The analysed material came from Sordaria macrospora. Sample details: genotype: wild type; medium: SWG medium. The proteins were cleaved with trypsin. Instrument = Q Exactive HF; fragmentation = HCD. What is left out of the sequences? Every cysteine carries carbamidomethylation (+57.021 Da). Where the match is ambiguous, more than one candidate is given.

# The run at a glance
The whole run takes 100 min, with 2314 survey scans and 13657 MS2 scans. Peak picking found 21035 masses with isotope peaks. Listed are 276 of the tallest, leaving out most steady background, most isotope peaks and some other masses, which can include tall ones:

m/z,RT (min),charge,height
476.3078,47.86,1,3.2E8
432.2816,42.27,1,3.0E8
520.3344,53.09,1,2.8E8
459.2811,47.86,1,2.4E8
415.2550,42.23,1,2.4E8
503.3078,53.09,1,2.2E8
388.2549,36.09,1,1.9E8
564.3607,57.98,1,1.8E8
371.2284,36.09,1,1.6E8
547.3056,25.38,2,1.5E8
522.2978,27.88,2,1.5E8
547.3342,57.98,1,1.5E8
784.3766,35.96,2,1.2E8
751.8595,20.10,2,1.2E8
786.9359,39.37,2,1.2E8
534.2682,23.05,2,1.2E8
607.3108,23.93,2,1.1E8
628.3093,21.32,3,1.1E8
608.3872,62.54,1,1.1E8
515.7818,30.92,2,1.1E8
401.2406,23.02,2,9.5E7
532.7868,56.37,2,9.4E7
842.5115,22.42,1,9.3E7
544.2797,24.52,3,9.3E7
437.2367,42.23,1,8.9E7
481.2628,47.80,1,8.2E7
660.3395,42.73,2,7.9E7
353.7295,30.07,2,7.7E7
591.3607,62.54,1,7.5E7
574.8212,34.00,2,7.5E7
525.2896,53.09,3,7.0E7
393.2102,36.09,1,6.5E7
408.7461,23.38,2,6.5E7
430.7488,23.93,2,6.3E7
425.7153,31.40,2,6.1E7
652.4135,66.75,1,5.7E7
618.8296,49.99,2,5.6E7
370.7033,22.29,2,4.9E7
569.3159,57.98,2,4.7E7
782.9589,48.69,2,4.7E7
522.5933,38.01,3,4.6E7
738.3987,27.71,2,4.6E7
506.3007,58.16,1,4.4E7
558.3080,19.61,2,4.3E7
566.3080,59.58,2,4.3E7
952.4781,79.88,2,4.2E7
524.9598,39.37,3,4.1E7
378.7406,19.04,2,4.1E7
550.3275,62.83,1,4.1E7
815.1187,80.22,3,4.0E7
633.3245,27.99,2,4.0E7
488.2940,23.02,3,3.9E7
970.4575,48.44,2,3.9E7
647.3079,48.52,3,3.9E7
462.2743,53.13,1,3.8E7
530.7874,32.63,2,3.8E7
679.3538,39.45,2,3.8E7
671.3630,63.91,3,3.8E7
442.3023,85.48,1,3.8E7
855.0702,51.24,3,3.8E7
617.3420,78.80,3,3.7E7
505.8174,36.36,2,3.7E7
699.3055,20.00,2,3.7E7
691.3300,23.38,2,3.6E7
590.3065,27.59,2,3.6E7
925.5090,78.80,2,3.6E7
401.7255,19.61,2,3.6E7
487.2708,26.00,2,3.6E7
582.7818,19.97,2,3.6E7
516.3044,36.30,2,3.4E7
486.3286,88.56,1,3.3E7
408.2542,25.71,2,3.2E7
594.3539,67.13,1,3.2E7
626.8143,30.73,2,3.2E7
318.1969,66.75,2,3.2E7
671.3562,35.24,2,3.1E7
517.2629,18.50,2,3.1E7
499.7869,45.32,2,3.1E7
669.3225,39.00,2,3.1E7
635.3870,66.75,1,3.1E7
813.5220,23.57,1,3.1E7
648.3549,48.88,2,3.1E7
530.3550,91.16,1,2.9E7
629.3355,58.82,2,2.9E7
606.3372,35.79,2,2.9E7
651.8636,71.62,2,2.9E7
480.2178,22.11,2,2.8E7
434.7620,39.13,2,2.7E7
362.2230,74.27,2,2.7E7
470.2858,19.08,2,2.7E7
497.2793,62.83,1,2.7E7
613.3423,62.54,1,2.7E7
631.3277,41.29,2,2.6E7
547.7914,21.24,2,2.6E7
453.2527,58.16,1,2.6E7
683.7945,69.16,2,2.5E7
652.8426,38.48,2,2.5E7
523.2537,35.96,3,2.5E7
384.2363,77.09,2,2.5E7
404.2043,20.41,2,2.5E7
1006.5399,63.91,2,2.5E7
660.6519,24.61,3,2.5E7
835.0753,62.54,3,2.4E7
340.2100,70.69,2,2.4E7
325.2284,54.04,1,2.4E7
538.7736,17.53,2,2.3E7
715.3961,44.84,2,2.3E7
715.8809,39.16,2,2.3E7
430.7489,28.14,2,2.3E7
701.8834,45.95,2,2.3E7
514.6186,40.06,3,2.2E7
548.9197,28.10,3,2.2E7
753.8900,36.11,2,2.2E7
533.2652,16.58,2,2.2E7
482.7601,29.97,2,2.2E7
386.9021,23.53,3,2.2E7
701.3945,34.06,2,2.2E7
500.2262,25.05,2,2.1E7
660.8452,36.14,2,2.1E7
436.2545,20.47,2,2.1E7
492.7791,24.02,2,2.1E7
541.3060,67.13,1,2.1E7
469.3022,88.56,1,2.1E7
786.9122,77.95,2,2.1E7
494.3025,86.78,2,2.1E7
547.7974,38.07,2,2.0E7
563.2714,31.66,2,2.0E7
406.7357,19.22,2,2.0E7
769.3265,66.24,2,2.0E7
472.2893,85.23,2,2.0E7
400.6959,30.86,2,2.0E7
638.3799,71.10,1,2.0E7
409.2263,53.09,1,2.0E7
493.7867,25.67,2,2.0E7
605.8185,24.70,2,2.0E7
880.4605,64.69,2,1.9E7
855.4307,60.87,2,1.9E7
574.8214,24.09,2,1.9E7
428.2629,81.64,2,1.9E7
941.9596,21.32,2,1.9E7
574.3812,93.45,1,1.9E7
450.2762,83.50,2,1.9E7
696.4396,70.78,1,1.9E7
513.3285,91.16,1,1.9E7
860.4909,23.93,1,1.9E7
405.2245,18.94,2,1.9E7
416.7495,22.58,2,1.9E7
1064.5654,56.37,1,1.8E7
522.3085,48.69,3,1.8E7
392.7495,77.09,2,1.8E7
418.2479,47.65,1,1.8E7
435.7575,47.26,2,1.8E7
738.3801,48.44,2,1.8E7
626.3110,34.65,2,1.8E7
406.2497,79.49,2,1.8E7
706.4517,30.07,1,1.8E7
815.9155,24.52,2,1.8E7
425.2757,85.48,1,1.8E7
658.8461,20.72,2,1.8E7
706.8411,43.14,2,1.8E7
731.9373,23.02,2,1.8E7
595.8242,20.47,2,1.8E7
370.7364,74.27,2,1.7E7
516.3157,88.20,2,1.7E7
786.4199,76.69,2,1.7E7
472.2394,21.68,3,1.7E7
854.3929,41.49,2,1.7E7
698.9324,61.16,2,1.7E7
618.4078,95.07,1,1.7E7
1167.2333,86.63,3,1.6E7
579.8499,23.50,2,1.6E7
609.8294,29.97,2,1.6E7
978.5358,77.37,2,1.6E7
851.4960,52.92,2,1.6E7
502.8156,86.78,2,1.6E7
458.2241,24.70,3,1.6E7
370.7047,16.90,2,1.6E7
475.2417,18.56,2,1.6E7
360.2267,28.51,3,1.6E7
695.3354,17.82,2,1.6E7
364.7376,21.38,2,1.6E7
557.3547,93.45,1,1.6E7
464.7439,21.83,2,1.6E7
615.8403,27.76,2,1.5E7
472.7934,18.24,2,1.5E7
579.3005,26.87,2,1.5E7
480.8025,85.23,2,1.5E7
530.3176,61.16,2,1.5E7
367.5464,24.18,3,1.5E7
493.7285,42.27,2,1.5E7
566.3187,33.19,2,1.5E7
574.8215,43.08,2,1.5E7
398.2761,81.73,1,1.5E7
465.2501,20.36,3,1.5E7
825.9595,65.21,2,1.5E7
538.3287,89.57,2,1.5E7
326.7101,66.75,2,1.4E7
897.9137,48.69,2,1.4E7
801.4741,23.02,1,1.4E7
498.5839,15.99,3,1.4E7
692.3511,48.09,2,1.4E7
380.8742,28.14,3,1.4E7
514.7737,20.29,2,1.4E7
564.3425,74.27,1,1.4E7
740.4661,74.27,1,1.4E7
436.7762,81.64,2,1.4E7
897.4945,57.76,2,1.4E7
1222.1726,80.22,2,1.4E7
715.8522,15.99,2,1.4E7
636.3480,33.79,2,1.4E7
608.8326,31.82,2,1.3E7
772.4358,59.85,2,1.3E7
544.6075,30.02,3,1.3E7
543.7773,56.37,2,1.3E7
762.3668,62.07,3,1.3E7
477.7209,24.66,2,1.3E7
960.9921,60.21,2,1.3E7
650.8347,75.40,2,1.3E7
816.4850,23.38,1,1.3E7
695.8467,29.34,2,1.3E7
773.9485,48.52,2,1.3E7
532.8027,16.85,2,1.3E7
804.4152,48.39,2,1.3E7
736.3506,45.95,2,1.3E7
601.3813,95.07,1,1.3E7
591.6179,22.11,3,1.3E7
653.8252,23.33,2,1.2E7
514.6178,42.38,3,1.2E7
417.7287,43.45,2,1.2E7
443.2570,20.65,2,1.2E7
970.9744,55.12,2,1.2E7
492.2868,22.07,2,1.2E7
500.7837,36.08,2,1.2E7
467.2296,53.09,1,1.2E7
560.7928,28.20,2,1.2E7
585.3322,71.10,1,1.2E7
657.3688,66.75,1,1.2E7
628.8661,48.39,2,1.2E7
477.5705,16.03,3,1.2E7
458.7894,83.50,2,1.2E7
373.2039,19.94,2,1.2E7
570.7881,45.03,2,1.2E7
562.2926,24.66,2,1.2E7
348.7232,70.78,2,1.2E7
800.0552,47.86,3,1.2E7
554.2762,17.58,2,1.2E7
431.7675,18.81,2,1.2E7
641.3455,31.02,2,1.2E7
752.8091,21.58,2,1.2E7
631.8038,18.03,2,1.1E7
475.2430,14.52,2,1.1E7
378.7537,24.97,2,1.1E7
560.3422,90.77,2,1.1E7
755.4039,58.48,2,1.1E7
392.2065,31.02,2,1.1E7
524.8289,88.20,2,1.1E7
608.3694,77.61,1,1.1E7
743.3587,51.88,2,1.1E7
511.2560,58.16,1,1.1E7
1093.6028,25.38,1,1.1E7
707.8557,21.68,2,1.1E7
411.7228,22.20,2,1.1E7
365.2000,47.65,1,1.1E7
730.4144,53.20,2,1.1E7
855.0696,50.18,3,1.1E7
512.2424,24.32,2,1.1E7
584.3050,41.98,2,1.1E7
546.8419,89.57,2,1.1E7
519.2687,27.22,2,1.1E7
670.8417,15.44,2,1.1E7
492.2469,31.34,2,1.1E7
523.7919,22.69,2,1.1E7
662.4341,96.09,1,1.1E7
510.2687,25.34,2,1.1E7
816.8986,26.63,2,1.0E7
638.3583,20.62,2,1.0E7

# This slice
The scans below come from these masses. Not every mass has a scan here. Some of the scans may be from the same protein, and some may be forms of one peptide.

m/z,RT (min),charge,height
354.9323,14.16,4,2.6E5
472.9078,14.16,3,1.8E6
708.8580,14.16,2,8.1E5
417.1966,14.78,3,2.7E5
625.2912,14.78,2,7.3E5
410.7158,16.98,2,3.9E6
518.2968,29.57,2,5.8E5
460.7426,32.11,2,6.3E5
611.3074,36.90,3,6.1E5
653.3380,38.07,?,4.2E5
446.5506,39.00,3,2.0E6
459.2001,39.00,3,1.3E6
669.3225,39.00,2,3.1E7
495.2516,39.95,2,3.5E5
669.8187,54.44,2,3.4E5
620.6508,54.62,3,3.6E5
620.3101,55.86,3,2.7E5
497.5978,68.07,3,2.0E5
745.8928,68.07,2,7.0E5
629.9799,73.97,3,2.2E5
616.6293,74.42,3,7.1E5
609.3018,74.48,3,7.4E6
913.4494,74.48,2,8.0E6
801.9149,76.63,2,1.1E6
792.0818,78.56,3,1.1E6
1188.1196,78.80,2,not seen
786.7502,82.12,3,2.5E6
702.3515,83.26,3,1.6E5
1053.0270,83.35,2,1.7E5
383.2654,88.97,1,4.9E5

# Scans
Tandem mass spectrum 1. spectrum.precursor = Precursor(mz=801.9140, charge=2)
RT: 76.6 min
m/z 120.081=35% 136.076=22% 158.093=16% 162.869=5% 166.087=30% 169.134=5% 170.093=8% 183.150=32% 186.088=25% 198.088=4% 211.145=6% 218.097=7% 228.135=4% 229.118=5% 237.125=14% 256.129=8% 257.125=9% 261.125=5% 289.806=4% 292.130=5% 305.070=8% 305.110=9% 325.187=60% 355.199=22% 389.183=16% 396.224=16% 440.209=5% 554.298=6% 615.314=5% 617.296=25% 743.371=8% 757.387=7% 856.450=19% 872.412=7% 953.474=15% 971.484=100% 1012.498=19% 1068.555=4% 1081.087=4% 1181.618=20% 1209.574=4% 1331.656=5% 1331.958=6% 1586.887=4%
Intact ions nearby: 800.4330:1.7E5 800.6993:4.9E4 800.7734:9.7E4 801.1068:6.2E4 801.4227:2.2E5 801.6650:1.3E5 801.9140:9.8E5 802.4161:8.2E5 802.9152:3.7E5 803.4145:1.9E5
Leading candidate: VPGTPYQLDPINAAF
Confidence: secure, 99%
From: 2-methylcitrate dehydratase (SMACR_01359, A0A8S8ZW27)
Peaks accounted for: 120.081 (immonium F), 136.076 (immonium Y), 158.093 (internal-NA-CO), 166.087 (y1), 169.134 (a2), 183.150 (internal-PI-CO), 186.088 (internal-NA), 211.145 (internal-PI), 228.135 (internal-IN), 229.118 (internal-LD), 237.125 (y2), 256.129 (internal-PGT), 257.125 (internal-NAA), 261.125 (internal-PY), 292.130 (internal-YQ), 325.187 (internal-PIN), 355.199 (b4), 389.183 (internal-PYQ), 396.224 (internal-PINA), 615.314 (b6), 617.296 (internal-PYQLD), 743.371 (b7), 856.450 (b8), 953.474 (b9-H2O), 971.484 (b9), 1068.555 (b10), 1181.618 (b11), 1331.656 (y12-H2O)

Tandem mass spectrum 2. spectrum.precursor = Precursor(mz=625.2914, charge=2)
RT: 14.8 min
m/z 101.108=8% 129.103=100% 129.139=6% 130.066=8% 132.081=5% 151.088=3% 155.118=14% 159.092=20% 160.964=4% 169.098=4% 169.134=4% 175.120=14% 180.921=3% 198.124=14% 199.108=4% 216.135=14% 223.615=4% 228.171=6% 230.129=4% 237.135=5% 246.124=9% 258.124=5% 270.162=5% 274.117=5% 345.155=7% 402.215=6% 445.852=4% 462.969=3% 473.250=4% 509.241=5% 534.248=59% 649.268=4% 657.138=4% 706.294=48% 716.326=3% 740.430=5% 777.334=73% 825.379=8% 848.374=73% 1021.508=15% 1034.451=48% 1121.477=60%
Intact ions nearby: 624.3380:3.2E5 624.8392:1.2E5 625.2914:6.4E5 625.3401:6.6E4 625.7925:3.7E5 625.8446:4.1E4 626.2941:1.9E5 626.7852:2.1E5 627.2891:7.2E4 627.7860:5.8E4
Leading candidate: KSWAAGDACQR
Confidence: secure, 99%
From: 2-methylcitrate dehydratase (SMACR_01359, A0A8S8ZW27)
Peaks accounted for: 101.108 (a1), 159.092 (immonium W), 175.120 (y1), 198.124 (b2-H2O), 199.108 (b2-NH3), 216.135 (b2), 230.129 (internal-WA-CO), 246.124 (internal-SW-CO), 258.124 (internal-WA), 274.117 (internal-SW), 345.155 (internal-SWA), 402.215 (b3), 473.250 (b4), 534.248 (y4), 649.268 (y5), 706.294 (y6), 777.334 (y7), 848.374 (y8), 1034.451 (y9), 1121.477 (y10)

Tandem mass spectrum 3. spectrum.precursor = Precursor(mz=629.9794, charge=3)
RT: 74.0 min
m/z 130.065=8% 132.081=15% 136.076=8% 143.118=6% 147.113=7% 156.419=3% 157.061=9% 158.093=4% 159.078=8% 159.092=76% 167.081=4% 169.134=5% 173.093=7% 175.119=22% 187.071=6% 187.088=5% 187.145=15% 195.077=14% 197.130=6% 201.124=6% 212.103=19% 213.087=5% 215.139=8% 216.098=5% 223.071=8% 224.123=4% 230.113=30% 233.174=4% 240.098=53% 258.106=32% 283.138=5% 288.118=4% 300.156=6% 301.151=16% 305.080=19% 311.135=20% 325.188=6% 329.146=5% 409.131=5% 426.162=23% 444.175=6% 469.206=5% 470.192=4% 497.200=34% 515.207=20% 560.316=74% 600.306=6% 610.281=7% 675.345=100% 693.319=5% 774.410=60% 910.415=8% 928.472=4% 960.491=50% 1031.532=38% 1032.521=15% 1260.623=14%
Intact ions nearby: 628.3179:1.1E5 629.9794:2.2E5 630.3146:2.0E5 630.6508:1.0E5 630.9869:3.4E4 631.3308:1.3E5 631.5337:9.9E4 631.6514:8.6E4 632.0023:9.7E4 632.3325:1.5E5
Leading candidate: [Formyl]-QTADAITQAWVDGQSLR
Confidence: favoured, 75%
From: 2-methylcitrate dehydratase (SMACR_01359, A0A8S8ZW27), if the peptide is right
Peaks accounted for: 157.061 (b1), 158.093 (y1-NH3), 159.078 (internal-AD-CO), 159.092 (immonium W), 173.093 (internal-TA), 175.119 (y1), 187.071 (internal-AD), 187.145 (internal-IT-CO), 197.130 (internal-IT-H2O), 201.124 (internal-SL), 215.139 (internal-IT), 216.098 (internal-QS), 230.113 (a2), 240.098 (b2-H2O), 258.106 (b2), 288.118 (internal-TAD), 300.156 (internal-DAI), 301.151 (a3), 311.135 (b3-H2O), 329.146 (b3), 426.162 (b4-H2O), 444.175 (b4), 497.200 (b5-H2O), 515.207 (b5), 560.316 (y5), 610.281 (b6-H2O), 675.345 (y6), 774.410 (y7), 910.415 (b9-H2O), 960.491 (y8), 1031.532 (y9), 1260.623 (y11)

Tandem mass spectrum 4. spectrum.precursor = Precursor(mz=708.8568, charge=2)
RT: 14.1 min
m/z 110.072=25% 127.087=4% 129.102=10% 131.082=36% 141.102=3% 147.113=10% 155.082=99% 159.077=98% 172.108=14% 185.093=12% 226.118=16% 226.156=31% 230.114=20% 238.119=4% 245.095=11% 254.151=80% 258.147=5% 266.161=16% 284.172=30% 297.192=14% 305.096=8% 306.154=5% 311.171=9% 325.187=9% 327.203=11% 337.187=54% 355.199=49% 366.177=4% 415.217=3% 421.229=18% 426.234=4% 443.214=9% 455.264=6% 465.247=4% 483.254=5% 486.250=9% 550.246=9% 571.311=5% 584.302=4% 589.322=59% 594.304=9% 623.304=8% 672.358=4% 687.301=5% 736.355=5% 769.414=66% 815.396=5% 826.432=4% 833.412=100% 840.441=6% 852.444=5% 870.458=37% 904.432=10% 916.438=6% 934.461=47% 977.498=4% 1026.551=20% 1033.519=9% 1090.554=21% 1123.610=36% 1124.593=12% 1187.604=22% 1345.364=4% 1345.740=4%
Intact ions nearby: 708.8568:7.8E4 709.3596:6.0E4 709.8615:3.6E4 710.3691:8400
Leading candidate: SAAPGVTPM[Oxidation]PAHHK
Confidence: secure, 99%
From: 2-methylcitrate dehydratase (SMACR_01359, A0A8S8ZW27)
Peaks accounted for: 110.072 (immonium H), 127.087 (internal-PG-CO), 129.102 (y1-H2O), 131.082 (a2), 147.113 (y1), 155.082 (internal-PG), 159.077 (b2), 226.118 (internal-APG), 230.114 (b3), 245.095 (internal-PM[Oxidation]), 254.151 (internal-PGV), 258.147 (internal-GVT), 266.161 (y2-H2O), 284.172 (y2), 306.154 (internal-PAH), 325.187 (internal-APGV), 355.199 (internal-PGVT), 366.177 (b5-H2O), 421.229 (y3), 443.214 (internal-PAHH), 455.264 (a6), 465.247 (b6-H2O), 483.254 (b6), 550.246 (internal-PM[Oxidation]PAH), 584.302 (b7), 589.322 (y5), 594.304 (y11++), 672.358 (y6-CH4SO), 687.301 (internal-PM[Oxidation]PAHH), 736.355 (y6), 769.414 (y7-CH4SO), 833.412 (y7), 870.458 (y8-CH4SO), 916.438 (y8-H2O), 934.461 (y8), 1026.551 (y10-CH4SO), 1033.519 (y9), 1090.554 (y10), 1123.610 (y11-CH4SO), 1187.604 (y11)

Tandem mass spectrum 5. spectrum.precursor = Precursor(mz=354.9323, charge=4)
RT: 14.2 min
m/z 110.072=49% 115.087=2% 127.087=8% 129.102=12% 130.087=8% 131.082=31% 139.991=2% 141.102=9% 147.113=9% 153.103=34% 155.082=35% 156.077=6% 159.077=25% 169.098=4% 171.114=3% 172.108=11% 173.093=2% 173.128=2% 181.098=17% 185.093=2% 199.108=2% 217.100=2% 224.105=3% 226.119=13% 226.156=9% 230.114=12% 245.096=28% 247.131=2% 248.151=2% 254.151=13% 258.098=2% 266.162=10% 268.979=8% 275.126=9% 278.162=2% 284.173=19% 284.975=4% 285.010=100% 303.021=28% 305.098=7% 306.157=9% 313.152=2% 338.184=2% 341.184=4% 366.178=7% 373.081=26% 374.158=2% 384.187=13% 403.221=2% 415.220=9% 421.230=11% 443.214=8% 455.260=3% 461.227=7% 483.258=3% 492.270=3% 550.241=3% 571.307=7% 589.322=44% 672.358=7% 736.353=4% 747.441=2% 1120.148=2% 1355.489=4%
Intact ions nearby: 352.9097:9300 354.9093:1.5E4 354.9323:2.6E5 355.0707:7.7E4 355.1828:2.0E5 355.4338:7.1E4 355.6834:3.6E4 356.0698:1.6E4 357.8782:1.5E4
The same neutral mass as scan 4, at another charge and at about the same time. Recurring here: scan 4's b2, b3, b6, y1, y2, y3, y5 and y6.
Leading candidate: SAAPGVTPM[Oxidation]PAHHK
Confidence: secure, 99%
From: 2-methylcitrate dehydratase (SMACR_01359, A0A8S8ZW27)
Peaks accounted for: 110.072 (immonium H), 129.102 (y1-H2O), 130.087 (y1-NH3), 131.082 (a2), 147.113 (y1), 159.077 (b2), 226.119 (internal-APG), 230.114 (b3), 254.151 (internal-PGV), 266.162 (y2-H2O), 284.173 (y2), 306.157 (internal-PAH), 366.178 (b5-H2O), 384.187 (b5), 403.221 (y3-H2O), 421.230 (y3), 443.214 (internal-PAHH), 455.260 (a6), 483.258 (b6), 492.270 (y4), 589.322 (y5), 672.358 (y6-CH4SO), 736.353 (y6)

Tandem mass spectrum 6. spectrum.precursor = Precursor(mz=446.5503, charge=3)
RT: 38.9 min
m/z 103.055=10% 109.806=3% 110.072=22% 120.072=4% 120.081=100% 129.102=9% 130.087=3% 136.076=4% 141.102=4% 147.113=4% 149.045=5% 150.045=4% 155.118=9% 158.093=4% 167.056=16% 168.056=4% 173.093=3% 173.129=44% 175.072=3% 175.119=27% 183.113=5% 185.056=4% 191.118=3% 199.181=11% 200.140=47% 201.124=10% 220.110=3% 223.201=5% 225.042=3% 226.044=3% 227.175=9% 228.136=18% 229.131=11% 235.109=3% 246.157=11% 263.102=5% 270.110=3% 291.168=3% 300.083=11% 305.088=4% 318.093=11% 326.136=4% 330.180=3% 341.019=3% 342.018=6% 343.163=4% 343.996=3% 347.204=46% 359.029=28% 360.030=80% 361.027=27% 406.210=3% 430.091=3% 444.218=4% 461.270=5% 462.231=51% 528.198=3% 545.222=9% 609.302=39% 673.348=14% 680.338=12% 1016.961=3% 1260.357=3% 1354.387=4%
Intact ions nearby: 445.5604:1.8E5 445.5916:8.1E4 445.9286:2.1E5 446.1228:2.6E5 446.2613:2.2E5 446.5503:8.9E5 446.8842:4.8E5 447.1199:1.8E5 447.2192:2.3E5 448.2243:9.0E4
Leading candidate: NIDSDLAFDTAR
Confidence: secure, 99%
From: 2-methylcitrate dehydratase (SMACR_01359, A0A8S8ZW27)
Peaks accounted for: 120.081 (immonium F), 158.093 (y1-NH3), 173.093 (internal-TA), 175.119 (y1), 200.140 (a2), 228.136 (b2), 229.131 (y2-NH3), 235.109 (internal-FD-CO), 246.157 (y2), 263.102 (internal-FD), 300.083 (internal-DSD-H2O), 318.093 (internal-DSD), 326.136 (b3-NH3), 330.180 (y3-NH3), 343.163 (b3), 347.204 (y3), 444.218 (y4-H2O), 462.231 (y4), 528.198 (b5-NH3), 545.222 (b5), 609.302 (y5), 680.338 (y6)

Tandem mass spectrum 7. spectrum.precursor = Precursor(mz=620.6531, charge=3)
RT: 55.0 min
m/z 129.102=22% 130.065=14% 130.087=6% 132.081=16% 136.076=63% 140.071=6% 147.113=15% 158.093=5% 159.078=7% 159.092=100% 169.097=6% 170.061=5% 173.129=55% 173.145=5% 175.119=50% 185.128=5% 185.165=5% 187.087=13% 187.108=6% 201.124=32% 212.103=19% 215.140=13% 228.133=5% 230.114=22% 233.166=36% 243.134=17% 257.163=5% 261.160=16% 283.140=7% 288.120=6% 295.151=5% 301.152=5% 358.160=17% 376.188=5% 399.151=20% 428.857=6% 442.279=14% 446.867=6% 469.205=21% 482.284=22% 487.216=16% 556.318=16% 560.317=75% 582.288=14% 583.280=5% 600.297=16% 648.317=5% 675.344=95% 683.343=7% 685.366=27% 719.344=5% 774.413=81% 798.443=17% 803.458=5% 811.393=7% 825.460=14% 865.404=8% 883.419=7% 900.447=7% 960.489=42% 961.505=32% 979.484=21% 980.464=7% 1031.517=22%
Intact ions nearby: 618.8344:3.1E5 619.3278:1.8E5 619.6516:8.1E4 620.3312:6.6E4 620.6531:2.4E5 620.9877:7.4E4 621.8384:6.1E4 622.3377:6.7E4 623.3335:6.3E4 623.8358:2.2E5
Leading candidate: QTADAITQAWVDGQSLR
Confidence: probable, 90%
From: 2-methylcitrate dehydratase (SMACR_01359, A0A8S8ZW27)
Peaks accounted for: 158.093 (y1-NH3), 159.092 (immonium W), 173.129 (internal-SL-CO), 175.119 (y1), 185.128 (internal-AI), 201.124 (internal-SL), 212.103 (b2-H2O), 215.140 (internal-IT), 230.114 (b2), 283.140 (b3-H2O), 288.120 (internal-TAD), 301.152 (b3), 399.151 (b4-NH3), 469.205 (b5-H2O), 487.216 (b5), 560.317 (y5), 582.288 (b6-H2O), 600.297 (b6), 675.344 (y6), 683.343 (b7-H2O), 774.413 (y7), 811.393 (b8-H2O), 883.419 (b9-NH3), 900.447 (b9), 960.489 (y8)

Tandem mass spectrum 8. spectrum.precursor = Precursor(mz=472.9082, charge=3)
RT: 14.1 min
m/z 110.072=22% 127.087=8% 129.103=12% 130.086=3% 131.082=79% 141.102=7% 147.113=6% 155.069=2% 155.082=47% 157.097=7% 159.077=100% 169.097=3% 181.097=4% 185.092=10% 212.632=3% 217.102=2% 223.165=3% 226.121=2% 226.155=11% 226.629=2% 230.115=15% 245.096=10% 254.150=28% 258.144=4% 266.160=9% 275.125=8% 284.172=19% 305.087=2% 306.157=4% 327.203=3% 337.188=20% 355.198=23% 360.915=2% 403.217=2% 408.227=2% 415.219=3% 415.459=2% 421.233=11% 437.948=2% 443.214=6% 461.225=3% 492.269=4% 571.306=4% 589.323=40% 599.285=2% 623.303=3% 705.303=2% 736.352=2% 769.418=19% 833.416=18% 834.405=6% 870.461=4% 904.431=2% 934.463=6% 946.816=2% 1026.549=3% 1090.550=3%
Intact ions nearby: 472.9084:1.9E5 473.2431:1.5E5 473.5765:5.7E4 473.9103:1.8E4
The same neutral mass as scan 5, in a different charge state and at about the same time. Recurring here: scan 5's b2, b3, y1, y2, y3, y4, y5 and y6.
Leading candidate: SAAPGVTPM[Oxidation]PAHHK
Confidence: secure, 99%
From: 2-methylcitrate dehydratase (SMACR_01359, A0A8S8ZW27)
Peaks accounted for: 110.072 (immonium H), 127.087 (internal-PG-CO), 129.103 (y1-H2O), 130.086 (y1-NH3), 131.082 (a2), 141.102 (internal-AP-CO), 147.113 (y1), 155.082 (internal-PG), 157.097 (internal-GV), 159.077 (b2), 169.097 (internal-AP), 217.102 (internal-PM[Oxidation]-CO), 226.121 (internal-APG), 230.115 (b3), 245.096 (internal-PM[Oxidation]), 254.150 (internal-PGV), 258.144 (internal-GVT), 266.160 (y2-H2O), 275.125 (internal-HH), 284.172 (y2), 306.157 (internal-PAH), 355.198 (internal-PGVT), 421.233 (y3), 443.214 (internal-PAHH), 492.269 (y4), 589.323 (y5), 599.285 (internal-PGVTPM[Oxidation]), 736.352 (y6), 769.418 (y7-CH4SO), 833.416 (y7), 870.461 (y8-CH4SO), 934.463 (y8), 1026.549 (y10-CH4SO), 1090.550 (y10)

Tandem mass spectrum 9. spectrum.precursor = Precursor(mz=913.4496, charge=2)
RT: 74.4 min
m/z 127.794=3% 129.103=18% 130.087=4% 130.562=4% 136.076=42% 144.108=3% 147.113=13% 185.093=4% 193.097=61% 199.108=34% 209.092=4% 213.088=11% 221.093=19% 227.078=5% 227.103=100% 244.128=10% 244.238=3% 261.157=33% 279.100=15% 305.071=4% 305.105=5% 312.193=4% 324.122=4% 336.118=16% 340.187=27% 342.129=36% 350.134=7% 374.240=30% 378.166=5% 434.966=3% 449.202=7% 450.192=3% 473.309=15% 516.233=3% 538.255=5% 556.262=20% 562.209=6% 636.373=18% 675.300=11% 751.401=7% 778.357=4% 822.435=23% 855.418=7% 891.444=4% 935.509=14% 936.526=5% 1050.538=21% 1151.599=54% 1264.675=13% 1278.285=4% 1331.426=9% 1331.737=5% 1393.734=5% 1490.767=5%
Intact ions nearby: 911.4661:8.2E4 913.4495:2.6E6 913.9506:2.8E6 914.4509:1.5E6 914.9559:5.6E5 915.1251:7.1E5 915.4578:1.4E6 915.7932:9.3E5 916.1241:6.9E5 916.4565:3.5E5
Leading candidate: GYDPEITDIADYVLNK
Confidence: secure, 99%
From: 2-methylcitrate dehydratase (SMACR_01359, A0A8S8ZW27)
Peaks accounted for: 129.103 (y1-H2O), 130.087 (y1-NH3), 136.076 (immonium Y), 147.113 (y1), 185.093 (internal-DP-CO), 193.097 (a2), 199.108 (internal-PE-CO), 209.092 (internal-PE-H2O), 213.088 (internal-DP), 221.093 (b2), 227.103 (internal-PE), 244.128 (y2-NH3), 261.157 (y2), 279.100 (internal-YD), 324.122 (internal-DPE-H2O), 336.118 (b3), 340.187 (internal-PEI), 342.129 (internal-DPE), 350.134 (internal-ADY), 374.240 (y3), 378.166 (internal-DYV), 449.202 (internal-ADYV), 473.309 (y4), 556.262 (internal-PEITD), 562.209 (b5), 636.373 (y5), 675.300 (b6), 751.401 (y6), 822.435 (y7), 935.509 (y8), 1050.538 (y9), 1151.599 (y10), 1264.675 (y11), 1393.734 (y12), 1490.767 (y13)

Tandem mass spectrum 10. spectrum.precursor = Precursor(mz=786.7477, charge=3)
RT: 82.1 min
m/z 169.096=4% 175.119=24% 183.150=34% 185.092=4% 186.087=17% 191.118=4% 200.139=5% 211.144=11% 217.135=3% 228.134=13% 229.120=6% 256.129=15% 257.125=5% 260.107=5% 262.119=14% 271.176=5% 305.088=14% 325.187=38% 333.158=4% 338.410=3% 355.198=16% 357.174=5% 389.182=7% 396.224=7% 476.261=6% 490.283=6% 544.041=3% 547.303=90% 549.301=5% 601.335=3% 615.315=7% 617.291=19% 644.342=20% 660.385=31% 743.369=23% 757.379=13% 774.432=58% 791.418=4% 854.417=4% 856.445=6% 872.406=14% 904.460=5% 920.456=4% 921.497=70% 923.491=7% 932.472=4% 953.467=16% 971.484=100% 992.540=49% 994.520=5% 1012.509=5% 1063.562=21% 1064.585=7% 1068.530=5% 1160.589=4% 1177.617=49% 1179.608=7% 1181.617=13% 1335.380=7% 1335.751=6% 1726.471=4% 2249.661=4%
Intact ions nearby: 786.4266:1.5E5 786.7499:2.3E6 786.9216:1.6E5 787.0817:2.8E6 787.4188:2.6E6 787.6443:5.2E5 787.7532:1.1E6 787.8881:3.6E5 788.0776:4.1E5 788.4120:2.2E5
Compared with scan 1, this peptide measures about 755.41 Da heavier. Shared peaks include scan 1's b4, b6, b7, b8, b9 and b11. Moved by the same mass: scan 1's y1 to 921.497 (y8 here), y2 to 992.540 (y9 here).
Leading candidate: VPGTPYQLDPINAAFNIGAMIR
Confidence: secure, 99%
From: 2-methylcitrate dehydratase (SMACR_01359, A0A8S8ZW27)
Peaks accounted for: 175.119 (y1), 183.150 (internal-PI-CO), 186.087 (internal-NA), 200.139 (internal-IN-CO), 211.144 (internal-PI), 228.134 (internal-IN), 229.120 (internal-LD), 256.129 (internal-PGT), 257.125 (internal-NAA), 260.107 (internal-GAM), 262.119 (internal-FN), 271.176 (y2-NH3), 325.187 (internal-PIN), 333.158 (internal-AFN), 355.198 (b4), 357.174 (internal-QLD), 389.182 (internal-PYQ), 396.224 (internal-PINA), 490.283 (y4), 547.303 (y5), 615.315 (b6), 617.291 (internal-PYQLD), 660.385 (y6), 743.369 (b7), 774.432 (y7), 856.445 (b8), 904.460 (y8-NH3), 921.497 (y8), 953.467 (b9-H2O), 971.484 (b9), 992.540 (y9), 1063.562 (y10), 1068.530 (b10), 1160.589 (y11-NH3), 1177.617 (y11), 1181.617 (b11)

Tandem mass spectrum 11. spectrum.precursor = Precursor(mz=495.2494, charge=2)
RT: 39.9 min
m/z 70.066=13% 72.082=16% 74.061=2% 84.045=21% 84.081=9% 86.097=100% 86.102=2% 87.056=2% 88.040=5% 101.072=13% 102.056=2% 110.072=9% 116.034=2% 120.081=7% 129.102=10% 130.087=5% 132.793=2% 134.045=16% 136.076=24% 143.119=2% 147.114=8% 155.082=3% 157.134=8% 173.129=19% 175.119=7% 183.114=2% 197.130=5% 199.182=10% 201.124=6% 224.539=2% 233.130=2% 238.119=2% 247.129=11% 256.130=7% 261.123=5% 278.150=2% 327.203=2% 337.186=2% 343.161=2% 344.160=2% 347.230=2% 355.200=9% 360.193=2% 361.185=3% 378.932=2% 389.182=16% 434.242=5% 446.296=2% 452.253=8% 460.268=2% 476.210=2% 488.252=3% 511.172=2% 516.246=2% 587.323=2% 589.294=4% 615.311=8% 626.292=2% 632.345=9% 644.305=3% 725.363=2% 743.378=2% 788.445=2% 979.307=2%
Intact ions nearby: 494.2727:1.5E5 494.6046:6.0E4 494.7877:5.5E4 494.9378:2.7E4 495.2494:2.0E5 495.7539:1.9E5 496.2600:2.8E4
Against scan 1, the neutral mass is about 613.33 Da lighter. Shared peaks include that scan's b4, b6 and b7.
Leading candidate: VPGTPYQLD
Confidence: secure, 99%
From: 2-methylcitrate dehydratase (SMACR_01359, A0A8S8ZW27)
Peaks accounted for: 70.066 (immonium P), 72.082 (immonium V), 74.061 (immonium T), 84.045 (immonium Q-NH3), 86.097 (immonium L/I), 88.040 (immonium D), 101.072 (immonium Q), 116.034 (y1-H2O), 134.045 (y1), 136.076 (immonium Y), 155.082 (internal-PG), 197.130 (b2), 233.130 (internal-PY-CO), 238.119 (internal-PGT-H2O), 247.129 (y2), 256.130 (internal-PGT), 261.123 (internal-PY), 327.203 (a4), 337.186 (b4-H2O), 355.200 (b4), 389.182 (internal-PYQ), 434.242 (b5-H2O), 452.253 (b5), 516.246 (internal-PGTPY), 587.323 (a6), 615.311 (b6), 644.305 (internal-PGTPYQ), 725.363 (b7-H2O), 743.378 (b7)

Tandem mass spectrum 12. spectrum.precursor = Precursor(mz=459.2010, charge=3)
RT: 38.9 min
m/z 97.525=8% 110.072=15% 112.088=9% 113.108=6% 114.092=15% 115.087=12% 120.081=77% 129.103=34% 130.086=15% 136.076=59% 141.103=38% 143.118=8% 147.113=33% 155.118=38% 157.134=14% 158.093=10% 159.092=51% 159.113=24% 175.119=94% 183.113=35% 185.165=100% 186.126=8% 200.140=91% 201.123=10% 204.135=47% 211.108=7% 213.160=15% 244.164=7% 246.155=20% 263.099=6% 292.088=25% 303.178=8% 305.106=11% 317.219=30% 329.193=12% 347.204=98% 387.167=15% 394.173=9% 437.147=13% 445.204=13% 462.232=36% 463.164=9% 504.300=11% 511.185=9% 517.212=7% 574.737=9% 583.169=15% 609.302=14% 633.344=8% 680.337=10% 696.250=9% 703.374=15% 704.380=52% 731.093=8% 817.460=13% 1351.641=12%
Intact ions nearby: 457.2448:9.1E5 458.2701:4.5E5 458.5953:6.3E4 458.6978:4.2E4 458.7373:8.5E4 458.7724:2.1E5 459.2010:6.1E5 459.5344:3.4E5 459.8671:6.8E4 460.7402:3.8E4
Against scan 6, the neutral mass is about 37.95 Da heavier. Recurring here: that scan's y1, y2, y3, y4, y5 and y6. Moved by the same mass: scan 6's b5 to 583.169.
Leading candidate: NIDSDLAFDTAR with a calcium ion in place of two protons (+37.947 Da) (unlocalised)
Confidence: probable, 90%
From: 2-methylcitrate dehydratase (SMACR_01359, A0A8S8ZW27)
Peaks accounted for: 112.088 (immonium R-NH3), 120.081 (immonium F), 158.093 (y1-NH3), 175.119 (y1), 200.140 (a2), 211.108 (b2-NH3), 246.155 (y2), 329.193 (y3-H2O), 347.204 (y3), 445.204 (y4-NH3), 462.232 (y4), 517.212 (y9++), 574.737 (y10++), 583.169 (b5), 609.302 (y5), 680.337 (y6), 696.250 (b6)

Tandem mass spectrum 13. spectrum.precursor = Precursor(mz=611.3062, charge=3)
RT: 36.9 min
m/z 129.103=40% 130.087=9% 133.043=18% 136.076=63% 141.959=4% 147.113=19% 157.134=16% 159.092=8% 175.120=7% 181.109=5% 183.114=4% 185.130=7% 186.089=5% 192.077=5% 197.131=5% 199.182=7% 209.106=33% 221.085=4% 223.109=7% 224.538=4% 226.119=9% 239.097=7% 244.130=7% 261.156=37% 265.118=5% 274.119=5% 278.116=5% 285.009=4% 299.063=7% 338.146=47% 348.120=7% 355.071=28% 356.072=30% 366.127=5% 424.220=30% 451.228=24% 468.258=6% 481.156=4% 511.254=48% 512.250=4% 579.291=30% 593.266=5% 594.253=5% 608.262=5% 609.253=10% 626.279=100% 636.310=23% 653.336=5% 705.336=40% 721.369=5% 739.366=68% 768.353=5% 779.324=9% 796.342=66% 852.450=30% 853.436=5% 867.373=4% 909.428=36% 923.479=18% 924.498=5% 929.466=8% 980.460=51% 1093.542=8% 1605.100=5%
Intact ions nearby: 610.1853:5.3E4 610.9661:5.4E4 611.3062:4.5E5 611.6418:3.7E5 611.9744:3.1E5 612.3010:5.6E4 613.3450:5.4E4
Leading candidate: AHEIQGCLALLN[Deamidated]SYNK
Confidence: secure, 99%
From: 2-methylcitrate dehydratase (SMACR_01359, A0A8S8ZW27)
Peaks accounted for: 129.103 (y1-H2O), 130.087 (y1-NH3), 133.043 (immonium C(cam)), 136.076 (immonium Y), 147.113 (y1), 157.134 (internal-LA-CO), 181.109 (a2), 185.130 (internal-LA), 186.089 (internal-QG), 209.106 (b2), 226.119 (b4++), 244.130 (y2-NH3), 261.156 (y2), 278.116 (internal-YN), 338.146 (b3), 424.220 (y3), 451.228 (b4), 511.254 (y4), 579.291 (b5), 608.262 (y5-H2O), 609.253 (y5-NH3), 626.279 (y5), 636.310 (b6), 739.366 (y6), 779.324 (b7-NH3), 796.342 (b7), 852.450 (y7), 909.428 (b8), 923.479 (y8), 980.460 (b9), 1093.542 (b10)

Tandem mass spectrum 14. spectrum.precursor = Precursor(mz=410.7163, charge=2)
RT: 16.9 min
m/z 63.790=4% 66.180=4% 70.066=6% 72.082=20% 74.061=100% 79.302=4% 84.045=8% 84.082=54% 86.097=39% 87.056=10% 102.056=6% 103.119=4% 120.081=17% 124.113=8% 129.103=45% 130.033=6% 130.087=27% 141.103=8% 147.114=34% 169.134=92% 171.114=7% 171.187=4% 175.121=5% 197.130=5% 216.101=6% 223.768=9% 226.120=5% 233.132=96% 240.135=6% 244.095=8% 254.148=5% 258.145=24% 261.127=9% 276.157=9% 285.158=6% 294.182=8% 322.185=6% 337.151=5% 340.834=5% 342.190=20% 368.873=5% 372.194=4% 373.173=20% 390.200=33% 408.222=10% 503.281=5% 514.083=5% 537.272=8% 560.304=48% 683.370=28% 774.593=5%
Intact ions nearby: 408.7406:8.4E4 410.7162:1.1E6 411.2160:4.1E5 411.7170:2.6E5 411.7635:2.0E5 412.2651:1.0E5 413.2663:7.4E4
Leading candidate: M[Oxidation]LGLNEK
Confidence: secure, 99%
From: 2-methylcitrate dehydratase (SMACR_01359, A0A8S8ZW27)
Peaks accounted for: 84.045 (immonium E-H2O), 84.082 (immonium K-NH3), 86.097 (immonium L/I), 87.056 (immonium N), 102.056 (immonium E), 129.103 (y1-H2O), 130.087 (y1-NH3), 147.114 (y1), 197.130 (b2-CH4SO), 233.132 (a2), 258.145 (y2-H2O), 261.127 (b2), 276.157 (y2), 285.158 (internal-GLN), 372.194 (y3-H2O), 373.173 (y3-NH3), 390.200 (y3), 503.281 (y4), 560.304 (y5)

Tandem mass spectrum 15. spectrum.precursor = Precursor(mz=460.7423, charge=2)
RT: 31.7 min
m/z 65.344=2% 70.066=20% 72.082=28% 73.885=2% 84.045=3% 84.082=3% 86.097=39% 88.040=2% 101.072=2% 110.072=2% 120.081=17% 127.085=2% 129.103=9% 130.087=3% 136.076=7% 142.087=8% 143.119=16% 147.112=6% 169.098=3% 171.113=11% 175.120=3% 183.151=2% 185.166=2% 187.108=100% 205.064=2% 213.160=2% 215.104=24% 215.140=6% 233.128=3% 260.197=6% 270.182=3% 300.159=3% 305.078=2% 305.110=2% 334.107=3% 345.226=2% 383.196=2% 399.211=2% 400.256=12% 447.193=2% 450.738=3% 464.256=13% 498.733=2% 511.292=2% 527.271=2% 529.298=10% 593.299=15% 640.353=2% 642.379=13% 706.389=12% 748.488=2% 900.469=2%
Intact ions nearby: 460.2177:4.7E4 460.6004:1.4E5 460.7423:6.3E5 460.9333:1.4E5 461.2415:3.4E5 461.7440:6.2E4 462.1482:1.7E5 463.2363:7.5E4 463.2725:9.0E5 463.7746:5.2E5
Leading candidate: DVLEGM[Oxidation]IK
Confidence: secure, 99%
From: 2-methylcitrate dehydratase (SMACR_01359, A0A8S8ZW27)
Peaks accounted for: 72.082 (immonium V), 84.045 (immonium E-H2O), 84.082 (immonium K-NH3), 86.097 (immonium L/I), 88.040 (a1), 129.103 (y1-H2O), 130.087 (y1-NH3), 147.112 (y1), 185.166 (internal-VL-CO), 187.108 (a2), 205.064 (internal-GM[Oxidation]), 213.160 (internal-VL), 215.104 (b2), 260.197 (y2), 300.159 (internal-LEG), 334.107 (internal-EGM[Oxidation]), 400.256 (y4-CH4SO), 447.193 (internal-LEGM[Oxidation]), 464.256 (y4), 529.298 (y5-CH4SO), 593.299 (y5), 706.389 (y6)
Probably co-isolated: AVVLPPYLQHSR, charge 3, m/z 460.60; its peaks: 171.113 (b2), 175.120 (y1), 270.182 (b3), 399.211 (y3), 527.271 (y4), 640.353 (y5), 900.469 (y7)

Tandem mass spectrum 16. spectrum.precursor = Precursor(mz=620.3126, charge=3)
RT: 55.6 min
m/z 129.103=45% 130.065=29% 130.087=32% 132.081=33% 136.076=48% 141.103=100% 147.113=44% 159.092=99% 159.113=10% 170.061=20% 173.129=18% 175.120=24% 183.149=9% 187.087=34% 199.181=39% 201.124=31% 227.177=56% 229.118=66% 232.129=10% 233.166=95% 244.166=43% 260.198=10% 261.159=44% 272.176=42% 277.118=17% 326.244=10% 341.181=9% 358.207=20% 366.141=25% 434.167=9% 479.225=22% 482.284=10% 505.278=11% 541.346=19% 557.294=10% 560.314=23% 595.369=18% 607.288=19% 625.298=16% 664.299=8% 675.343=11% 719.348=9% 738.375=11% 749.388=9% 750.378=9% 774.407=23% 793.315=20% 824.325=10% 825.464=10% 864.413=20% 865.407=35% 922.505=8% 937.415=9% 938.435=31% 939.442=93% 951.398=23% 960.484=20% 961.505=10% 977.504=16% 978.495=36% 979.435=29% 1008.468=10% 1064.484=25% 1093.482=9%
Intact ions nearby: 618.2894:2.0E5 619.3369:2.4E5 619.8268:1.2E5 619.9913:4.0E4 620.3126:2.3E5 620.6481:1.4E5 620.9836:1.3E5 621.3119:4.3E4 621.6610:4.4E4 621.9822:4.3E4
Leading candidate: [Formyl]-AHEIQGCLALLNSYNK
Confidence: probable, 90%
From: 2-methylcitrate dehydratase (SMACR_01359, A0A8S8ZW27)
Peaks accounted for: 129.103 (y1-H2O), 130.087 (y1-NH3), 136.076 (immonium Y), 147.113 (y1), 261.159 (y2), 366.141 (b3), 479.225 (b4), 607.288 (b5), 625.298 (y5), 664.299 (b6), 738.375 (y6), 824.325 (b7), 922.505 (y8), 937.415 (b8), 1008.468 (b9)

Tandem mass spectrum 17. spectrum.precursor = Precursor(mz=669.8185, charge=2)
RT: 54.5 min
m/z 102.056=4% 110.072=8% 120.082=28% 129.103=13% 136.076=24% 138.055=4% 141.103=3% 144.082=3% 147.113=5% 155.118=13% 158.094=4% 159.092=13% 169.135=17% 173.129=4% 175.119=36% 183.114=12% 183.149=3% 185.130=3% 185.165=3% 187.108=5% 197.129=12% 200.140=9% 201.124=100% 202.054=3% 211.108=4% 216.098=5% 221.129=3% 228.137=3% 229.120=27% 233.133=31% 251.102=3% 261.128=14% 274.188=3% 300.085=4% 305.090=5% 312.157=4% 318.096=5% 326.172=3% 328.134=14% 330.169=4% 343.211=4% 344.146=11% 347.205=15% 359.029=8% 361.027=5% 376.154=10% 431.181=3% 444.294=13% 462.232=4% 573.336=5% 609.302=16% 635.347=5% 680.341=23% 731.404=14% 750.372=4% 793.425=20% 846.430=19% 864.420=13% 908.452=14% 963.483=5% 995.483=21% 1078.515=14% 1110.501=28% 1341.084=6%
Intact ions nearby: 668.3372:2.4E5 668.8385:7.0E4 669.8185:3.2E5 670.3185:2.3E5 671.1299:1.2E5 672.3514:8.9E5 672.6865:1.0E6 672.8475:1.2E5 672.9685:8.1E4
Relative to scan 6, this peptide measures about 0.99 Da heavier. Recurring here: scan 6's y1, y3, y4, y5 and y6.
Leading candidate: N[Deamidated]IDSDLAFDTAR
Confidence: secure, 98%
From: 2-methylcitrate dehydratase (SMACR_01359, A0A8S8ZW27)
Peaks accounted for: 120.082 (immonium F), 158.094 (y1-NH3), 175.119 (y1), 185.130 (internal-LA), 201.124 (a2), 211.108 (b2-H2O), 229.120 (b2), 300.085 (internal-DSD-H2O), 318.096 (internal-DSD), 344.146 (b3), 347.205 (y3), 431.181 (b4), 462.232 (y4), 609.302 (y5), 680.341 (y6), 793.425 (y7), 908.452 (y8), 995.483 (y9), 1110.501 (y10)

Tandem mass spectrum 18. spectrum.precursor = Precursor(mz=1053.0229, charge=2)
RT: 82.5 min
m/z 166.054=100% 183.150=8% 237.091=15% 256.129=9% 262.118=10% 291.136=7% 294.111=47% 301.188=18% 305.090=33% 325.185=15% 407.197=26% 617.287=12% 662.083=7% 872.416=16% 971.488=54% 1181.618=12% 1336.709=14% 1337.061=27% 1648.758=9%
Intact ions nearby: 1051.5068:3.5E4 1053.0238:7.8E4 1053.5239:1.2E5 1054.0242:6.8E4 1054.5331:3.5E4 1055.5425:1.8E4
Compared with scan 10, the neutral mass is about 253.19 Da lighter. Shared peaks include that scan's b9 and b11. Moved by the same mass: scan 10's y4 to 237.091 (y2 here), y5 to 294.111 (y3 here), y6 to 407.197 (y4 here).
Leading candidate: VPGTPYQLDPINAAFNIGAM[Oxidation]
Confidence: probable, 90%
From: 2-methylcitrate dehydratase (SMACR_01359, A0A8S8ZW27)
Peaks accounted for: 166.054 (y1), 237.091 (y2), 256.129 (internal-PGT), 262.118 (internal-FN), 294.111 (y3), 325.185 (internal-PIN), 407.197 (y4), 971.488 (b9), 1181.618 (b11)

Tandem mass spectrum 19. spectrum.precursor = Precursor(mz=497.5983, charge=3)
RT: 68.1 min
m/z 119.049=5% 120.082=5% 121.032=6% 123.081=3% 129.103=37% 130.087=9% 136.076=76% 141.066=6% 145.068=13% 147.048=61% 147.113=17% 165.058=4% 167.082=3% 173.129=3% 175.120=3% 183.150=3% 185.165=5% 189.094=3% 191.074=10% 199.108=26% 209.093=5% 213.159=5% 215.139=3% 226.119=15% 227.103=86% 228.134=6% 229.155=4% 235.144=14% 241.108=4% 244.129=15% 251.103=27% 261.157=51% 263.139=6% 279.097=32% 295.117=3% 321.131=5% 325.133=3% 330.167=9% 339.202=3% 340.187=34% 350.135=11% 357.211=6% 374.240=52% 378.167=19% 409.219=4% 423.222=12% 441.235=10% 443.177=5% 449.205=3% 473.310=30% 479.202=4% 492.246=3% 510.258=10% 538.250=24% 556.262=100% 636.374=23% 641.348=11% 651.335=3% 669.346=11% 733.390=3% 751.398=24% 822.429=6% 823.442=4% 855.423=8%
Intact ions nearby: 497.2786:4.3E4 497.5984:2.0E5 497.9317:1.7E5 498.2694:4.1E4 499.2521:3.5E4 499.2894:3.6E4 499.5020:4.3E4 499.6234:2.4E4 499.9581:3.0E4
Relative to scan 9, this peptide measures about 335.11 Da lighter. Shared peaks include that scan's y1, y2, y3, y4, y5, y6 and y7. Shifted by that mass: that scan's b5 to 227.103 (b2 here), b6 to 340.187 (b3 here).
Leading candidate: PEITDIADYVLNK
Confidence: secure, 99%
From: 2-methylcitrate dehydratase (SMACR_01359, A0A8S8ZW27)
Peaks accounted for: 129.103 (y1-H2O), 130.087 (y1-NH3), 136.076 (immonium Y), 147.113 (y1), 185.165 (internal-VL-CO), 199.108 (a2), 209.093 (b2-H2O), 213.159 (internal-VL), 215.139 (internal-IT), 227.103 (b2), 228.134 (internal-LN), 235.144 (internal-YV-CO), 244.129 (y2-NH3), 251.103 (internal-DY-CO), 261.157 (y2), 263.139 (internal-YV), 279.097 (internal-DY), 330.167 (internal-ITD), 340.187 (b3), 350.135 (internal-ADY), 357.211 (y3-NH3), 374.240 (y3), 378.167 (internal-DYV), 423.222 (b4-H2O), 441.235 (b4), 449.205 (internal-ADYV), 473.310 (y4), 538.250 (b5-H2O), 556.262 (b5), 636.374 (y5), 641.348 (a6), 651.335 (b6-H2O), 669.346 (b6), 733.390 (y6-H2O), 751.398 (y6), 822.429 (y7)

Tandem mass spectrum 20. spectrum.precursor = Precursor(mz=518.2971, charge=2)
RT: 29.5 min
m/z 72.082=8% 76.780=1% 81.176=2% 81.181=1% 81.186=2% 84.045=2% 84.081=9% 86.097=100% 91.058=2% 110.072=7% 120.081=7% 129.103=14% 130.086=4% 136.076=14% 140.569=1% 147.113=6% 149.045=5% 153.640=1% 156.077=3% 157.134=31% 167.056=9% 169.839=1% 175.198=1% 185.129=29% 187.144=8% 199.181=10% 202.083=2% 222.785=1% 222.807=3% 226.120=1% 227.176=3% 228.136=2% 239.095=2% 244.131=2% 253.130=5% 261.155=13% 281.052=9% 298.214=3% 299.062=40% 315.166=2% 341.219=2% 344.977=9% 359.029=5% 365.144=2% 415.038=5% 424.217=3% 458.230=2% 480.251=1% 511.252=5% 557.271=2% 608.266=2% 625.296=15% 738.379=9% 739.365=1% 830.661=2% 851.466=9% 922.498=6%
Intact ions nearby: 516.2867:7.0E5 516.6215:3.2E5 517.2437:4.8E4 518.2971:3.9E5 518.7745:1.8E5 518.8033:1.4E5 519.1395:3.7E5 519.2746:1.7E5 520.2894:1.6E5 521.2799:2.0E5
Against scan 13, this peptide measures about 796.32 Da lighter. The peaks in common include scan 13's y1, y2, y3 and y4.
Leading candidate: LALLNSYNK
Confidence: secure, 99%
From: 2-methylcitrate dehydratase (SMACR_01359, A0A8S8ZW27)
Peaks accounted for: 84.081 (immonium K-NH3), 86.097 (immonium L/I), 129.103 (y1-H2O), 130.086 (y1-NH3), 136.076 (immonium Y), 147.113 (y1), 157.134 (a2), 185.129 (b2), 199.181 (internal-LL-CO), 202.083 (internal-NS), 227.176 (internal-LL), 228.136 (internal-LN), 244.131 (y2-NH3), 261.155 (y2), 298.214 (b3), 315.166 (internal-LNS), 341.219 (internal-LLN), 365.144 (internal-NSY), 424.217 (y3), 511.252 (y4), 608.266 (y5-NH3), 625.296 (y5), 738.379 (y6), 851.466 (y7), 922.498 (y8)

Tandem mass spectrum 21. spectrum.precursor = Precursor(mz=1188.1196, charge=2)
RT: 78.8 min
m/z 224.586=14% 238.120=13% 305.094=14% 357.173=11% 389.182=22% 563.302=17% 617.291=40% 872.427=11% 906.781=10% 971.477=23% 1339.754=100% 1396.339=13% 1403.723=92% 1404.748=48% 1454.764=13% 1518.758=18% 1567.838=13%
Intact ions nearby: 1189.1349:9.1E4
Leading candidate: VPGTPYQLDPINAAFNIGAM[Oxidation]IR isolated at M+1
Confidence: uncertain, 60%
From: 2-methylcitrate dehydratase (SMACR_01359, A0A8S8ZW27), if the peptide is right
Peaks accounted for: 389.182 (internal-PYQ), 563.302 (y5), 617.291 (internal-PYQLD), 971.477 (b9), 1339.754 (y13-CH4SO), 1403.723 (y13), 1518.758 (y14)

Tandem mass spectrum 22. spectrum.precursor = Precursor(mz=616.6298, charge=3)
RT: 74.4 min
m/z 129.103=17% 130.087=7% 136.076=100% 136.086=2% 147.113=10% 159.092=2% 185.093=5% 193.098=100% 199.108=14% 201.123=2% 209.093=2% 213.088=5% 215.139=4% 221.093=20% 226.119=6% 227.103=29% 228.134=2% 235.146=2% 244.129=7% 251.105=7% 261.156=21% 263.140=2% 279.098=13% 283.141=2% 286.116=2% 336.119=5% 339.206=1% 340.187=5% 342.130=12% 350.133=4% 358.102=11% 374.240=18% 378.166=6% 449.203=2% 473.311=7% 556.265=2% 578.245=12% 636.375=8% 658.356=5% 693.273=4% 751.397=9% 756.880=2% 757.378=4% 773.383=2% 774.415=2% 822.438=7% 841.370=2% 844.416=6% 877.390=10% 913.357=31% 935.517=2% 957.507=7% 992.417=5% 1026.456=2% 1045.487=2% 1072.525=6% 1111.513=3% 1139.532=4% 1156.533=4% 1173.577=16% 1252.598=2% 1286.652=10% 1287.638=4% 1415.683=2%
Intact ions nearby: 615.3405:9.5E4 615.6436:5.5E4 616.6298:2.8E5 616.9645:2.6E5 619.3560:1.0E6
Compared with scan 9, the neutral mass is about 21.98 Da heavier. Shared peaks include scan 9's y1, y2, y3, y4, y5, y6, y7 and y8. Shifted by that mass: that scan's y9 to 1072.525, y10 to 1173.577, y11 to 1286.652.
Leading candidate: GYDPEITDIADYVLNK, carrying a sodium ion in place of a proton (+21.982 Da) at an undetermined site
Confidence: probable, 90%
From: 2-methylcitrate dehydratase (SMACR_01359, A0A8S8ZW27)
Peaks accounted for: 129.103 (y1-H2O), 130.087 (y1-NH3), 136.076 (immonium Y), 147.113 (y1), 185.093 (internal-DP-CO), 193.098 (a2), 199.108 (internal-PE-CO), 209.093 (internal-PE-H2O), 213.088 (internal-DP), 215.139 (internal-IT), 221.093 (b2), 227.103 (internal-PE), 228.134 (internal-LN), 235.146 (internal-YV-CO), 244.129 (y2-NH3), 251.105 (internal-YD-CO), 261.156 (y2), 263.140 (internal-YV), 279.098 (internal-YD), 336.119 (b3), 340.187 (internal-PEI), 342.130 (internal-DPE), 350.133 (internal-ADY), 374.240 (y3), 378.166 (internal-DYV), 449.203 (internal-ADYV), 473.311 (y4), 578.245 (internal-PEITD[Cation:Na]), 636.375 (y5), 751.397 (y6), 756.880 (y13++), 757.378 (y13++ 13C), 822.438 (y7), 913.357 (b8), 935.517 (y8), 1026.456 (b9), 1072.525 (y9), 1156.533 (y10-NH3), 1173.577 (y10), 1286.652 (y11), 1415.683 (y12)

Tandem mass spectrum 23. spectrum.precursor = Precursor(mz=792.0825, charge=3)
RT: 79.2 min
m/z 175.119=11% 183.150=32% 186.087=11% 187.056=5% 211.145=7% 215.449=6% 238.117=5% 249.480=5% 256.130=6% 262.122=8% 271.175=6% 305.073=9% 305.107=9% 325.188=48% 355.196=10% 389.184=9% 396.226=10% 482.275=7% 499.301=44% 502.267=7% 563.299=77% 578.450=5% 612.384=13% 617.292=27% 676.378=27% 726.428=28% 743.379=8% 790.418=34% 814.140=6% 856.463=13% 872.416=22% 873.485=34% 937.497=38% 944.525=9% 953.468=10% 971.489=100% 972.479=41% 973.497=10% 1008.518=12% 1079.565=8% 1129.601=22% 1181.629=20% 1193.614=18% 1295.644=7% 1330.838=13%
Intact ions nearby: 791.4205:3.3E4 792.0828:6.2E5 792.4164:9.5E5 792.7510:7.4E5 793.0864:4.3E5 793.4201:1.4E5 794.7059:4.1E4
Against scan 10, the neutral mass is about 16.00 Da heavier. The peaks in common include that scan's b4, b7, b8, b9, b11 and y1. Moved by the same mass: scan 10's y5 to 563.299, y6 to 676.378, y7 to 790.418, y8 to 937.497, y10 to 1079.565.
Leading candidate: VPGTPYQLDPINAAFNIGAM[Oxidation]IR
Confidence: secure, 99%
From: 2-methylcitrate dehydratase (SMACR_01359, A0A8S8ZW27)
Peaks accounted for: 175.119 (y1), 183.150 (internal-PI-CO), 186.087 (internal-NA), 211.145 (internal-PI), 238.117 (internal-PGT-H2O), 256.130 (internal-PGT), 271.175 (y2-NH3), 325.188 (internal-PIN), 355.196 (b4), 389.184 (internal-PYQ), 396.226 (internal-PINA), 499.301 (y5-CH4SO), 502.267 (internal-PYQL), 563.299 (y5), 612.384 (y6-CH4SO), 617.292 (internal-PYQLD), 676.378 (y6), 726.428 (y7-CH4SO), 743.379 (b7), 790.418 (y7), 856.463 (b8), 937.497 (y8), 953.468 (b9-H2O), 971.489 (b9), 1008.518 (y9), 1079.565 (y10), 1181.629 (b11), 1193.614 (y11), 1295.644 (b12)

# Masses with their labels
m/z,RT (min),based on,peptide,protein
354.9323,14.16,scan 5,SAAPGVTPM[Oxidation]PAHHK,2-methylcitrate dehydratase (A0A8S8ZW27)
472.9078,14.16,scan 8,SAAPGVTPM[Oxidation]PAHHK,2-methylcitrate dehydratase (A0A8S8ZW27)
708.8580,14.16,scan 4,SAAPGVTPM[Oxidation]PAHHK,2-methylcitrate dehydratase (A0A8S8ZW27)
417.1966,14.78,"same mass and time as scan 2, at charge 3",KSWAAGDACQR,2-methylcitrate dehydratase (A0A8S8ZW27)
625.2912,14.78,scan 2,KSWAAGDACQR,2-methylcitrate dehydratase (A0A8S8ZW27)
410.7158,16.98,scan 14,M[Oxidation]LGLNEK,2-methylcitrate dehydratase (A0A8S8ZW27)
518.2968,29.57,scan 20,LALLNSYNK,2-methylcitrate dehydratase (A0A8S8ZW27)
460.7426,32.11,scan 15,DVLEGM[Oxidation]IK,2-methylcitrate dehydratase (A0A8S8ZW27)
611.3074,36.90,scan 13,AHEIQGCLALLN[Deamidated]SYNK,2-methylcitrate dehydratase (A0A8S8ZW27)
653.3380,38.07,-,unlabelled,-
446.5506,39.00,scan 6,NIDSDLAFDTAR,2-methylcitrate dehydratase (A0A8S8ZW27)
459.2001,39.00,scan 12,"NIDSDLAFDTAR, carrying a calcium ion in place of two protons (+37.947 Da) at an undetermined site",2-methylcitrate dehydratase (A0A8S8ZW27)
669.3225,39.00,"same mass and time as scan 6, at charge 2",NIDSDLAFDTAR,2-methylcitrate dehydratase (A0A8S8ZW27)
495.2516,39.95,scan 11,VPGTPYQLD,2-methylcitrate dehydratase (A0A8S8ZW27)
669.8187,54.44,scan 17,N[Deamidated]IDSDLAFDTAR,2-methylcitrate dehydratase (A0A8S8ZW27)
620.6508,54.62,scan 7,QTADAITQAWVDGQSLR,2-methylcitrate dehydratase (A0A8S8ZW27)
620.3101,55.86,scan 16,[Formyl]-AHEIQGCLALLNSYNK,2-methylcitrate dehydratase (A0A8S8ZW27)
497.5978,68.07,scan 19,PEITDIADYVLNK,2-methylcitrate dehydratase (A0A8S8ZW27)
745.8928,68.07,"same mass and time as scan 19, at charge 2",PEITDIADYVLNK,2-methylcitrate dehydratase (A0A8S8ZW27)
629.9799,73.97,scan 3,[Formyl]-QTADAITQAWVDGQSLR (uncertain),"2-methylcitrate dehydratase (A0A8S8ZW27), if the peptide is right"
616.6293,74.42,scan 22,"GYDPEITDIADYVLNK, carrying a sodium ion in place of a proton (+21.982 Da) at an undetermined site",2-methylcitrate dehydratase (A0A8S8ZW27)
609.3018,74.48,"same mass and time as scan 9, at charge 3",GYDPEITDIADYVLNK,2-methylcitrate dehydratase (A0A8S8ZW27)
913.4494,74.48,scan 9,GYDPEITDIADYVLNK,2-methylcitrate dehydratase (A0A8S8ZW27)
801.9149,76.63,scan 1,VPGTPYQLDPINAAF,2-methylcitrate dehydratase (A0A8S8ZW27)
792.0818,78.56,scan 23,VPGTPYQLDPINAAFNIGAM[Oxidation]IR,2-methylcitrate dehydratase (A0A8S8ZW27)
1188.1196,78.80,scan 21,VPGTPYQLDPINAAFNIGAM[Oxidation]IR isolated at M+1 (uncertain),"2-methylcitrate dehydratase (A0A8S8ZW27), if the peptide is right"
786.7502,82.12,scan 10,VPGTPYQLDPINAAFNIGAMIR,2-methylcitrate dehydratase (A0A8S8ZW27)
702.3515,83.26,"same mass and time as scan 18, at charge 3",VPGTPYQLDPINAAFNIGAM[Oxidation],2-methylcitrate dehydratase (A0A8S8ZW27)
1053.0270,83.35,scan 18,VPGTPYQLDPINAAFNIGAM[Oxidation],2-methylcitrate dehydratase (A0A8S8ZW27)
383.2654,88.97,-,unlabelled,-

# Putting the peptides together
- Scans 1, 2, 4, 5, 6, 7, 8, 9, 10, 11, 12, 13, 14, 15, 16, 17, 18, 19, 20, 22 and 23: 14 peptides of 2-methylcitrate dehydratase (SMACR_01359, A0A8S8ZW27). These scans cover residues 66-107, 145-166, 216-239, 259-282 and 294-304 of its 566 residues. Scans 3 and 21 may belong here too.